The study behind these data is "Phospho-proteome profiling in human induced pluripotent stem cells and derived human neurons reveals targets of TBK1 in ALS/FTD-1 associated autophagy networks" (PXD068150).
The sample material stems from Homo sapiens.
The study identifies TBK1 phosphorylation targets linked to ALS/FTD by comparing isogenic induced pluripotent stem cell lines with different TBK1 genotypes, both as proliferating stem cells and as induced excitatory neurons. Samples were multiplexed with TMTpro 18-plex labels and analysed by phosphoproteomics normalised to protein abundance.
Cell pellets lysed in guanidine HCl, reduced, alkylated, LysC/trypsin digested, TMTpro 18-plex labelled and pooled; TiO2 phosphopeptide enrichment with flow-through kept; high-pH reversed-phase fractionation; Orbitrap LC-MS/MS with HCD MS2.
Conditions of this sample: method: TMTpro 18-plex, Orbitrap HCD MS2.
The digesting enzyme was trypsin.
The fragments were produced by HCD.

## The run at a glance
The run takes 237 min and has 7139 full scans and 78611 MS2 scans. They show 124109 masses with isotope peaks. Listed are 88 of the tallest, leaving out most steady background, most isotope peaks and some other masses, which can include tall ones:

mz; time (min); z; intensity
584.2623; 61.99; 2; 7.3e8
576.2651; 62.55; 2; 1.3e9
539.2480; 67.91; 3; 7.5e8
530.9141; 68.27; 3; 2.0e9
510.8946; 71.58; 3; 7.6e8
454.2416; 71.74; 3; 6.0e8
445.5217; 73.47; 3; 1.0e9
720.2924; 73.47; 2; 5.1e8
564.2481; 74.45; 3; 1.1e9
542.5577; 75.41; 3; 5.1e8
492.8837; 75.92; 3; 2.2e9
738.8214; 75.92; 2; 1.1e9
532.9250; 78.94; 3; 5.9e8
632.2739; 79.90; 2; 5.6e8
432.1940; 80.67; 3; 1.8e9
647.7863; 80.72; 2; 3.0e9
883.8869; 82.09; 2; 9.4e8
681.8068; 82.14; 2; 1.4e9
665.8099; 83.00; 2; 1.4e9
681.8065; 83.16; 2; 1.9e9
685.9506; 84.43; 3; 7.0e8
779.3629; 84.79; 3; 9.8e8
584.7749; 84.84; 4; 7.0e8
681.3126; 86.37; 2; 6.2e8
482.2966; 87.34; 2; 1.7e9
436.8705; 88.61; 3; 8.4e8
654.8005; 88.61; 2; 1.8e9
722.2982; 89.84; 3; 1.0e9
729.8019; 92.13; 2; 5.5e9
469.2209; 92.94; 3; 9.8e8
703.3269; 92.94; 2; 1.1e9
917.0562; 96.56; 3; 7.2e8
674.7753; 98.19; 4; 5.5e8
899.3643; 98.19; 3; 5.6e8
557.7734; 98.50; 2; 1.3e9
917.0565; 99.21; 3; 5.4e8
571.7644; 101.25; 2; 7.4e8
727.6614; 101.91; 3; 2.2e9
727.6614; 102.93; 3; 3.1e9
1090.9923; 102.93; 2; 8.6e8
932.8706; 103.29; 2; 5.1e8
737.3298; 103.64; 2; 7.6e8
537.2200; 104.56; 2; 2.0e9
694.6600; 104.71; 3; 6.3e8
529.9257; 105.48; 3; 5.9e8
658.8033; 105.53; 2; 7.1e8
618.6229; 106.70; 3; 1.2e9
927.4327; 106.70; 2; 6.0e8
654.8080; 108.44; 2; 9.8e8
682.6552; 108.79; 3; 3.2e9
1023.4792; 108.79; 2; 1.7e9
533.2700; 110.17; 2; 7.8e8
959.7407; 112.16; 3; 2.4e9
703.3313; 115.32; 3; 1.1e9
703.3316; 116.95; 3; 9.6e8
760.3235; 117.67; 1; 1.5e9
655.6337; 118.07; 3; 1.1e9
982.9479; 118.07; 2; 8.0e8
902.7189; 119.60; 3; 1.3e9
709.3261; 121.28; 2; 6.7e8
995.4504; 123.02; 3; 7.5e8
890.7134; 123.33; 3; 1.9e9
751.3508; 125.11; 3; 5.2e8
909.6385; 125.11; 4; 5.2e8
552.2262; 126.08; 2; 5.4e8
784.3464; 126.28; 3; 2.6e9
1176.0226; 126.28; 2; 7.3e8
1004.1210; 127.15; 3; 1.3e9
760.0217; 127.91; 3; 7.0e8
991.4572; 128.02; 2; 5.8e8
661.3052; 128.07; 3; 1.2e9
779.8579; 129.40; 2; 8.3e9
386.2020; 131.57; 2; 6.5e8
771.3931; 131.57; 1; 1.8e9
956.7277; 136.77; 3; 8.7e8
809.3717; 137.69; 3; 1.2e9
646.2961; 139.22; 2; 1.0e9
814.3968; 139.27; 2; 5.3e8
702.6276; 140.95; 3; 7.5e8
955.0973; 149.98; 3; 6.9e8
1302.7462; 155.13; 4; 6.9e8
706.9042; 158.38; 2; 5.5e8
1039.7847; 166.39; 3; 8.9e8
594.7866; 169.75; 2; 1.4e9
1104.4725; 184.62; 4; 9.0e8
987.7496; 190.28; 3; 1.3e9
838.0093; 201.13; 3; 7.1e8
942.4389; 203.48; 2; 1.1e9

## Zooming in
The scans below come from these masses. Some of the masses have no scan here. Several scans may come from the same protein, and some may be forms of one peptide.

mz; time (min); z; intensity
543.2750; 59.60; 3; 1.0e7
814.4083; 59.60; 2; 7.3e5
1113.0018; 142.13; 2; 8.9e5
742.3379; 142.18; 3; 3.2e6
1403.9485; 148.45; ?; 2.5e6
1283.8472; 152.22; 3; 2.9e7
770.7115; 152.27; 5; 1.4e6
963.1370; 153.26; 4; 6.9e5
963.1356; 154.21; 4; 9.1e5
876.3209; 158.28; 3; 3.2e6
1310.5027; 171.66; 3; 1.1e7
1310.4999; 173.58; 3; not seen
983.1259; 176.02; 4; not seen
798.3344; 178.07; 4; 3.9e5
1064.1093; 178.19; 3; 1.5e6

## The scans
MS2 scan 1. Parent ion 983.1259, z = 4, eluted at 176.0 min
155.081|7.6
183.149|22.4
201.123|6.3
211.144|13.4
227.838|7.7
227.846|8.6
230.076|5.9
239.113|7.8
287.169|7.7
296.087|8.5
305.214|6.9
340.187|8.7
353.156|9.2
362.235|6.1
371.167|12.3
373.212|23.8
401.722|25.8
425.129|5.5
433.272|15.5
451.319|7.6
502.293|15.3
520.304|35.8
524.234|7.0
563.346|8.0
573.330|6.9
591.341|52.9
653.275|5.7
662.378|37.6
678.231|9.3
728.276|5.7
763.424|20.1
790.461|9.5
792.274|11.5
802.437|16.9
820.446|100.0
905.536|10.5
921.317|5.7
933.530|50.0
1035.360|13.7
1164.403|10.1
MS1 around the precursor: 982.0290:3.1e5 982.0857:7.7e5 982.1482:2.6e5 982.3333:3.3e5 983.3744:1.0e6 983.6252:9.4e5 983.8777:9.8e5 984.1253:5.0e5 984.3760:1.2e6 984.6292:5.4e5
Candidate: [+304.2071]-GASAATGIPLES[+79.9663]DEDS[+79.9663]NDNDNDIENENC[+57.0215]M[+15.9949]HTN (confidence 0.90)
Peak annotations:
- 183.15: int. IP-CO
- 211.14: int. IP
- 230.08: int. ND
- 239.11: int. HT
- 305.21: cleaved tag
- 340.19: int. PLE
- 353.16: y3-H2O
- 362.24: b1
- 371.17: y3
- 433.27: b2
- 502.29: b3-H2O
- 520.30: b3
- 563.35: a4
- 573.33: b4-H2O
- 591.34: b4
- 662.38: b5
- 678.23: y5
- 728.28: y6-CH4SO
- 763.42: b6
- 792.27: y6
- 802.44: b7-H2O
- 820.45: b7
- 905.54: a8
- 921.32: y7
- 933.53: b8
- 1035.36: y8
- 1164.40: y9

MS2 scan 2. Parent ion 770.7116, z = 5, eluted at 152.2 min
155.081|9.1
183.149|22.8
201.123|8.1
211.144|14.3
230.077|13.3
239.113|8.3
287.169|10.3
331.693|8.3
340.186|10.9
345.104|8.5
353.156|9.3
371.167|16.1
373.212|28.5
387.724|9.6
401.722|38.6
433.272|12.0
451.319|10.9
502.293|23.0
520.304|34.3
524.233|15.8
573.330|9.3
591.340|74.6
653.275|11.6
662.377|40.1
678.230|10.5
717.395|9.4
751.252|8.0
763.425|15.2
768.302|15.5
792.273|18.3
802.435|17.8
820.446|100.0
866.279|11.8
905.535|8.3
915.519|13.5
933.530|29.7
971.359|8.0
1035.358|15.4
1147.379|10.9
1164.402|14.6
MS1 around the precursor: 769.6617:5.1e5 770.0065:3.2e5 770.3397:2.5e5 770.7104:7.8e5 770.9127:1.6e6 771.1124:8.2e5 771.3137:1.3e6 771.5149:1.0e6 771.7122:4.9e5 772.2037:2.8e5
Candidate: [+304.2071]-GASAATGIPLES[+79.9663]DEDSNDNDNDIENENC[+57.0215]M[+15.9949]HTN (confidence 0.45) / [+304.2071]-GASAATGIPLESDEDS[+79.9663]NDNDNDIENENC[+57.0215]M[+15.9949]HTN (confidence 0.45)
Localization is not certain.
Peak annotations for the first candidate:
- 183.15: int. IP-CO
- 211.14: int. IP
- 230.08: int. ND
- 239.11: int. HT
- 340.19: int. PLE
- 345.10: int. DND
- 353.16: y3-H2O
- 371.17: y3
- 433.27: b2
- 502.29: b3-H2O
- 520.30: b3
- 573.33: b4-H2O
- 591.34: b4
- 662.38: b5
- 678.23: y5
- 751.25: int. PLES[+79.9663]DE
- 763.43: b6
- 792.27: y6
- 802.44: b7-H2O
- 820.45: b7
- 905.54: a8
- 915.52: b8-H2O
- 933.53: b8
- 971.36: y8-CH4SO
- 1035.36: y8
- 1147.38: y9-NH3
- 1164.40: y9

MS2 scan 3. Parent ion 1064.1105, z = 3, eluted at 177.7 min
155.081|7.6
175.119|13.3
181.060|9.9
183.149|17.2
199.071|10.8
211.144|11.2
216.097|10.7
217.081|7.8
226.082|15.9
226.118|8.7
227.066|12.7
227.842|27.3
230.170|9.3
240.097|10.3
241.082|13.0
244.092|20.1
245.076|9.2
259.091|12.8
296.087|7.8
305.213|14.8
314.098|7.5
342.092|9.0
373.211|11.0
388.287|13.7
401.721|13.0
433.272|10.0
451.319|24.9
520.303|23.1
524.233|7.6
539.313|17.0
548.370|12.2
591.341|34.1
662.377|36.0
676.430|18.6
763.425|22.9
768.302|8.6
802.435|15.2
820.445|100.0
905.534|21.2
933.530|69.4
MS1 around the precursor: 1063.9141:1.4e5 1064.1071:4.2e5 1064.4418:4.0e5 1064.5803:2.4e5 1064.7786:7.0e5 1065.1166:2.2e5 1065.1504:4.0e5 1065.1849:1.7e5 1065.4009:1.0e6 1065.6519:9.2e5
Candidate: [+304.2071]-GASAATGIPLESDEDS[+79.9663]NDNDNDIENEN (confidence 0.50) / [+304.2071]-GASAATGIPLES[+79.9663]DEDSNDNDNDIENEN (confidence 0.40)
Localization is not certain.
Peak annotations for the first candidate:
- 183.15: int. IP-CO
- 199.07: int. ES-H2O
- 211.14: int. IP
- 217.08: int. ES
- 244.09: y2-H2O
- 245.08: y2-NH3
- 305.21: cleaved tag
- 433.27: b2
- 520.30: b3
- 591.34: b4
- 662.38: b5
- 763.43: b6
- 802.44: b7-H2O
- 820.45: b7
- 905.53: a8
- 933.53: b8

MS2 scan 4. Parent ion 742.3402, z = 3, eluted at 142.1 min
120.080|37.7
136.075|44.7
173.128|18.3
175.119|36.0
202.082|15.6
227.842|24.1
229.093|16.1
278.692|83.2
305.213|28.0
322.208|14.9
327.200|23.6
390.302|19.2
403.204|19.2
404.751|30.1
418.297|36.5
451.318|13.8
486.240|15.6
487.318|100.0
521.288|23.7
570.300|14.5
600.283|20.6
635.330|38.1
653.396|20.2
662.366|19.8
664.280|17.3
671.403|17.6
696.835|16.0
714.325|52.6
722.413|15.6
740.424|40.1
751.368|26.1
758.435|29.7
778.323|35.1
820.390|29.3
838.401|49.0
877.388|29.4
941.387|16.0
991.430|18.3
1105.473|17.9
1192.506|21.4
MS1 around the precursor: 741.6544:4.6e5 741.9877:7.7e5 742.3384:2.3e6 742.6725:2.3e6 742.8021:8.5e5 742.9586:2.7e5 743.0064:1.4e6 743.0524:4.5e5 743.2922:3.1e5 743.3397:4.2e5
Candidate: [+304.2071]-IS[+79.9663]PSSLSNNYNNM[+15.9949]NNR (confidence 0.98)
Peak annotations:
- 136.08: immonium Y
- 175.12: y1
- 305.21: cleaved tag
- 390.30: a1
- 403.20: y3
- 418.30: b1
- 486.24: y4-CH4SO
- 487.32: b2-H3PO4
- 600.28: y5-CH4SO
- 664.28: y5
- 671.40: b4-H3PO4
- 714.33: y6-CH4SO
- 751.37: b4-H2O
- 758.44: b5-H3PO4
- 778.32: y6
- 838.40: b5-H2O
- 877.39: y7-CH4SO
- 941.39: y7
- 991.43: y8-CH4SO
- 1105.47: y9-CH4SO
- 1192.51: y10-CH4SO

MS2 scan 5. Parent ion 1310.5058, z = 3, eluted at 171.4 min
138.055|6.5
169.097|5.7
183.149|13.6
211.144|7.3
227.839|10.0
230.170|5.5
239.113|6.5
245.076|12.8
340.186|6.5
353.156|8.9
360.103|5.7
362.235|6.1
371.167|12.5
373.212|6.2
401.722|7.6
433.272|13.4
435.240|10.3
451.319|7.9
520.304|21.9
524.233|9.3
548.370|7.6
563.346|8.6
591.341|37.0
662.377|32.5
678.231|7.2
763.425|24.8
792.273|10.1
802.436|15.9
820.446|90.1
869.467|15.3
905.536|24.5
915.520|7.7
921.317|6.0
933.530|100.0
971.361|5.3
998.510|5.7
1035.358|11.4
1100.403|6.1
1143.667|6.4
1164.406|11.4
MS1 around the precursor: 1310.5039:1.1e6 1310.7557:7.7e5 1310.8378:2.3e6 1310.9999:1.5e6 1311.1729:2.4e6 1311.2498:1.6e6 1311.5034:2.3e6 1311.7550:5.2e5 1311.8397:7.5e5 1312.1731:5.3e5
Same neutral mass as scan 1, at another charge, but 5 min earlier. Shared peaks include scan 1's b7, b8, y3, y5, y6, y7, y8 and y9.
Candidate: [+304.2071]-GASAATGIPLES[+79.9663]DEDS[+79.9663]NDNDNDIENENC[+57.0215]M[+15.9949]HTN (confidence 0.90)
Peak annotations:
- 183.15: int. IP-CO
- 211.14: int. IP
- 239.11: int. HT
- 245.08: int. DE
- 340.19: int. PLE
- 353.16: y3-H2O
- 360.10: int. DED
- 362.24: b1
- 371.17: y3
- 433.27: b2
- 520.30: b3
- 563.35: a4
- 591.34: b4
- 662.38: b5
- 678.23: y5
- 763.43: b6
- 792.27: y6
- 802.44: b7-H2O
- 820.45: b7
- 905.54: a8
- 915.52: b8-H2O
- 921.32: y7
- 933.53: b8
- 971.36: y8-CH4SO
- 1035.36: y8
- 1100.40: y9-CH4SO
- 1143.67: b10
- 1164.41: y9

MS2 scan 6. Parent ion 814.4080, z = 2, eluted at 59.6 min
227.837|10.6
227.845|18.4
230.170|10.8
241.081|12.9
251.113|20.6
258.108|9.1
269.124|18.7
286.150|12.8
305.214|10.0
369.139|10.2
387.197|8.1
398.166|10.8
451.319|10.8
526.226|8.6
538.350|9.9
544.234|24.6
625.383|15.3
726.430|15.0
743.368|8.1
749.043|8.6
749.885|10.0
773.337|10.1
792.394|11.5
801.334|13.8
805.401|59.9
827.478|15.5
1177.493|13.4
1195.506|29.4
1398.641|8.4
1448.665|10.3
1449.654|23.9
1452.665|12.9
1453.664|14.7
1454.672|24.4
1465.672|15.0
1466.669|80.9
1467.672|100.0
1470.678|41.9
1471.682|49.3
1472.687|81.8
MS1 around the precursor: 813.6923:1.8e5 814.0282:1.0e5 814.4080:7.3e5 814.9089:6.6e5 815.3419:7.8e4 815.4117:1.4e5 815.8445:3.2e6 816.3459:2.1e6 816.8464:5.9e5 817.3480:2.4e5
Candidate: EREEQETTSSK[+304.2071] (confidence 0.99)
Peak annotations:
- 269.12: b2-NH3
- 286.15: b2
- 305.21: cleaved tag
- 387.20: a3
- 398.17: b3-NH3
- 451.32: y1
- 526.23: b4-H2O
- 538.35: y2
- 544.23: b4
- 625.38: y3
- 726.43: y4
- 749.89: y10++
- 773.34: a6
- 801.33: b6
- 805.40: precursor-H2O++
- 827.48: y5
- 1177.49: b10

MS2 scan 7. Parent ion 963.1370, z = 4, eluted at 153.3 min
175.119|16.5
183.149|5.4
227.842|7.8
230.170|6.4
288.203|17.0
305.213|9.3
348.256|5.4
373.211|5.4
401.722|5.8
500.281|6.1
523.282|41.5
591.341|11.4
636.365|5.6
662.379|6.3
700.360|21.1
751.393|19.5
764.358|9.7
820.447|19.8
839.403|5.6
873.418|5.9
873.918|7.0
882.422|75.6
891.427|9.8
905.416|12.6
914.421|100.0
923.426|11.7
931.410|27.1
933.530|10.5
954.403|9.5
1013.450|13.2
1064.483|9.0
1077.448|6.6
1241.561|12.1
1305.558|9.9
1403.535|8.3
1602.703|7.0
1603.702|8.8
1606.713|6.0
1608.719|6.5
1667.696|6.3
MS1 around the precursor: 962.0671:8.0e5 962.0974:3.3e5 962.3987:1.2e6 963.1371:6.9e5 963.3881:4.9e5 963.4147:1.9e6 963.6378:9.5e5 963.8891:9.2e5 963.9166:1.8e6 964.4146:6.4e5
Candidate: [+304.2071]-GASAATGIPLESDEDSNDNDNDIENENC[+57.0215]M[+15.9949]HT[+79.9663]N (confidence 0.30) / [+304.2071]-GASAATGIPLES[+79.9663]DEDSNDNDNDIENENC[+57.0215]M[+15.9949]HTN (confidence 0.15) / [+304.2071]-GASAATGIPLESDEDS[+79.9663]NDNDNDIENENC[+57.0215]M[+15.9949]HTN (confidence 0.15)
Localization is not certain.
Peak annotations for the first candidate:
- 305.21: cleaved tag
- 591.34: b4
- 662.38: b5
- 820.45: b7
- 933.53: b8

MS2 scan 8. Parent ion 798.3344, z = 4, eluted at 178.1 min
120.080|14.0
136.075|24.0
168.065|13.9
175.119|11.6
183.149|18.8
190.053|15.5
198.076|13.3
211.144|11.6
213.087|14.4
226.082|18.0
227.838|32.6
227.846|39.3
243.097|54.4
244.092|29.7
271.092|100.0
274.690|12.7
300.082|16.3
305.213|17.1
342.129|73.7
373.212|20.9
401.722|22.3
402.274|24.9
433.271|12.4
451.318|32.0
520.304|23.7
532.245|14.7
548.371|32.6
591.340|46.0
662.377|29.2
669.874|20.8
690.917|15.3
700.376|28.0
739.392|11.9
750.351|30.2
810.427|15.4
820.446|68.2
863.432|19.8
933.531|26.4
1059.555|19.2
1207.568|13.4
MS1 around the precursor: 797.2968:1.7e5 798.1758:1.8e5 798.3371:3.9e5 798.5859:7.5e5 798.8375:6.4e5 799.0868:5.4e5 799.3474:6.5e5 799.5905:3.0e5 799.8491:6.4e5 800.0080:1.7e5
Candidate: [+304.2071]-GASAATGIPLESDEDS[+79.9663]NDNDNDIENEN (confidence 0.30) / [+304.2071]-GASAATGIPLES[+79.9663]DEDSNDNDNDIENEN (confidence 0.30)
Localization is not certain.
Peak annotations for the first candidate:
- 244.09: y2-H2O
- 305.21: cleaved tag
- 433.27: b2
- 520.30: b3
- 591.34: b4
- 662.38: b5
- 820.45: b7
- 933.53: b8

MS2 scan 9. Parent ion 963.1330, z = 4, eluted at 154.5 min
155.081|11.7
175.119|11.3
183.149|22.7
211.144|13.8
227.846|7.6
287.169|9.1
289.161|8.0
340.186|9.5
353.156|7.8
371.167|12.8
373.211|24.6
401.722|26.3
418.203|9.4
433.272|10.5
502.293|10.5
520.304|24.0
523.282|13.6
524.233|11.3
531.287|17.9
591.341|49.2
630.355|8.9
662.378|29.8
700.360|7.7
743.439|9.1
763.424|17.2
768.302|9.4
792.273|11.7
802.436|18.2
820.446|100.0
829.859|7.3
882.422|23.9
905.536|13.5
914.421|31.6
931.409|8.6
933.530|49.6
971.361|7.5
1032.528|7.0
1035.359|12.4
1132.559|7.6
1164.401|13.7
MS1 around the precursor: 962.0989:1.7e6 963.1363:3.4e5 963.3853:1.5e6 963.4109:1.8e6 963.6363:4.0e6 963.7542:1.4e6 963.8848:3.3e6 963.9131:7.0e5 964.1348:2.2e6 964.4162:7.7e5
Candidate: [+304.2071]-GASAATGIPLES[+79.9663]DEDSNDNDNDIENENC[+57.0215]M[+15.9949]HTN (confidence 0.45) / [+304.2071]-GASAATGIPLESDEDS[+79.9663]NDNDNDIENENC[+57.0215]M[+15.9949]HTN (confidence 0.45)
Localization is not certain.
Peak annotations for the first candidate:
- 183.15: int. IP-CO
- 211.14: int. IP
- 340.19: int. PLE
- 353.16: y3-H2O
- 371.17: y3
- 433.27: b2
- 502.29: b3-H2O
- 520.30: b3
- 591.34: b4
- 662.38: b5
- 763.42: b6
- 792.27: y6
- 802.44: b7-H2O
- 820.45: b7
- 905.54: a8
- 933.53: b8
- 971.36: y8-CH4SO
- 1035.36: y8
- 1164.40: y9

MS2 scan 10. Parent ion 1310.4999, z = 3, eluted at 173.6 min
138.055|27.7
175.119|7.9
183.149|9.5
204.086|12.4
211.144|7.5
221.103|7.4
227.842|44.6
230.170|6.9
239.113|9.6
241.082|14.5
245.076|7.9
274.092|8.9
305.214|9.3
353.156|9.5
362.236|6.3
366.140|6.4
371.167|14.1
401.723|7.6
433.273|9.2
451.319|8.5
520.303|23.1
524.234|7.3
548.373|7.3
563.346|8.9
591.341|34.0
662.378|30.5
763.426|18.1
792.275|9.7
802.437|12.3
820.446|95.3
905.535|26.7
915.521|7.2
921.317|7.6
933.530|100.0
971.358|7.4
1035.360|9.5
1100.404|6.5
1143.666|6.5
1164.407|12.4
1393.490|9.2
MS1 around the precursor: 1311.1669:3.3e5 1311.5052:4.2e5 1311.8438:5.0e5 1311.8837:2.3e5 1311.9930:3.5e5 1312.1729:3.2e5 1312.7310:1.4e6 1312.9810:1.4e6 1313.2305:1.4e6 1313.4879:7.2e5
Same neutral mass as scan 1, in a different charge state, but 2 min earlier. Recurring here: that scan's b6, b7, b8, y3, y6, y7, y8 and y9.
Candidate: [+304.2071]-GASAATGIPLES[+79.9663]DEDS[+79.9663]NDNDNDIENENC[+57.0215]M[+15.9949]HTN (confidence 0.90)
Peak annotations:
- 183.15: int. IP-CO
- 211.14: int. IP
- 221.10: int. HT-H2O
- 239.11: int. HT
- 245.08: int. DE
- 305.21: cleaved tag
- 353.16: y3-H2O
- 362.24: b1
- 371.17: y3
- 433.27: b2
- 520.30: b3
- 563.35: a4
- 591.34: b4
- 662.38: b5
- 763.43: b6
- 792.28: y6
- 802.44: b7-H2O
- 820.45: b7
- 905.54: a8
- 915.52: b8-H2O
- 921.32: y7
- 933.53: b8
- 971.36: y8-CH4SO
- 1035.36: y8
- 1100.40: y9-CH4SO
- 1143.67: b10
- 1164.41: y9

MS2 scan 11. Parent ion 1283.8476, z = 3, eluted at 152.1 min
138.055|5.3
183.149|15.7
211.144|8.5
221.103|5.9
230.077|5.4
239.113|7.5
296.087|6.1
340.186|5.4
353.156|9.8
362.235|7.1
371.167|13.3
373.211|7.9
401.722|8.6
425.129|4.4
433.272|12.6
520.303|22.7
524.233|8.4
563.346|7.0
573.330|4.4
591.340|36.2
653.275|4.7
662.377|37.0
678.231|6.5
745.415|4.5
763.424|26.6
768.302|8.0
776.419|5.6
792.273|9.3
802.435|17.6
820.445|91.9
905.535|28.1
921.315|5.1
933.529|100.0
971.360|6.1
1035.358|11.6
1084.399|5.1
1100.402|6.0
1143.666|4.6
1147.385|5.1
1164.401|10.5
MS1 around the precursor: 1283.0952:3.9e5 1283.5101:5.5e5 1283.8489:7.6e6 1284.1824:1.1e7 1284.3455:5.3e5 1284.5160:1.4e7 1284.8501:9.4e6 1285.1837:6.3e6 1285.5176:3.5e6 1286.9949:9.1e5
Compared with scan 1, the neutral mass is about 79.95 Da lighter. The peaks in common include scan 1's b7, b8, y3, y5, y6, y7, y8 and y9.
Candidate: [+304.2071]-GASAATGIPLES[+79.9663]DEDSNDNDNDIENENC[+57.0215]M[+15.9949]HTN (confidence 0.50) / [+304.2071]-GASAATGIPLESDEDS[+79.9663]NDNDNDIENENC[+57.0215]M[+15.9949]HTN (confidence 0.35)
Localization is not certain.
Peak annotations for the first candidate:
- 183.15: int. IP-CO
- 211.14: int. IP
- 221.10: int. HT-H2O
- 230.08: int. ND
- 239.11: int. HT
- 340.19: int. PLE
- 353.16: y3-H2O
- 362.24: b1
- 371.17: y3
- 433.27: b2
- 520.30: b3
- 563.35: a4
- 573.33: b4-H2O
- 591.34: b4
- 662.38: b5
- 678.23: y5
- 745.42: b6-H2O
- 763.42: b6
- 792.27: y6
- 802.44: b7-H2O
- 820.45: b7
- 905.54: a8
- 921.32: y7
- 933.53: b8
- 971.36: y8-CH4SO
- 1035.36: y8
- 1100.40: y9-CH4SO
- 1143.67: b10
- 1147.39: y9-NH3
- 1164.40: y9

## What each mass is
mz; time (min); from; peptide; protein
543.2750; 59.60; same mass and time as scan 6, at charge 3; EREEQETTSSK[+304.2071]; TPR
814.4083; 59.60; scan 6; EREEQETTSSK[+304.2071]; TPR
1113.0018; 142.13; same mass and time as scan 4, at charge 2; [+304.2071]-IS[+79.9663]PSSLSNNYNNM[+15.9949]NNR; USP15
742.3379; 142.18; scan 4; [+304.2071]-IS[+79.9663]PSSLSNNYNNM[+15.9949]NNR; USP15
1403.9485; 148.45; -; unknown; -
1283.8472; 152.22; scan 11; [+304.2071]-GASAATGIPLES[+79.9663]DEDSNDNDNDIENENC[+57.0215]M[+15.9949]HTN (site uncertain); USP15
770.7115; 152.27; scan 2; [+304.2071]-GASAATGIPLES[+79.9663]DEDSNDNDNDIENENC[+57.0215]M[+15.9949]HTN (site uncertain); USP15
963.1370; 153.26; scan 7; [+304.2071]-GASAATGIPLESDEDSNDNDNDIENENC[+57.0215]M[+15.9949]HT[+79.9663]N (only a guess); USP15, if the peptide is right
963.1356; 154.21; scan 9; [+304.2071]-GASAATGIPLES[+79.9663]DEDSNDNDNDIENENC[+57.0215]M[+15.9949]HTN (site uncertain); USP15
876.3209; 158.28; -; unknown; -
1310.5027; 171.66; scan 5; [+304.2071]-GASAATGIPLES[+79.9663]DEDS[+79.9663]NDNDNDIENENC[+57.0215]M[+15.9949]HTN; USP15
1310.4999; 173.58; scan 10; [+304.2071]-GASAATGIPLES[+79.9663]DEDS[+79.9663]NDNDNDIENENC[+57.0215]M[+15.9949]HTN; USP15
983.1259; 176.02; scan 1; [+304.2071]-GASAATGIPLES[+79.9663]DEDS[+79.9663]NDNDNDIENENC[+57.0215]M[+15.9949]HTN; USP15
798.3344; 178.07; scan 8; [+304.2071]-GASAATGIPLESDEDS[+79.9663]NDNDNDIENEN (only a guess); USP15, if the peptide is right
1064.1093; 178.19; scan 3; [+304.2071]-GASAATGIPLESDEDS[+79.9663]NDNDNDIENEN (site uncertain); USP15

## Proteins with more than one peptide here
- Scans 1, 2, 3, 4, 5, 9, 10 and 11: 3 peptides of Ubiquitin carboxyl-terminal hydrolase 15 (USP15, Q9Y4E8). These scans cover residues 241-256 and 950-981 of its 981 residues. Scans 7 and 8 may belong here too.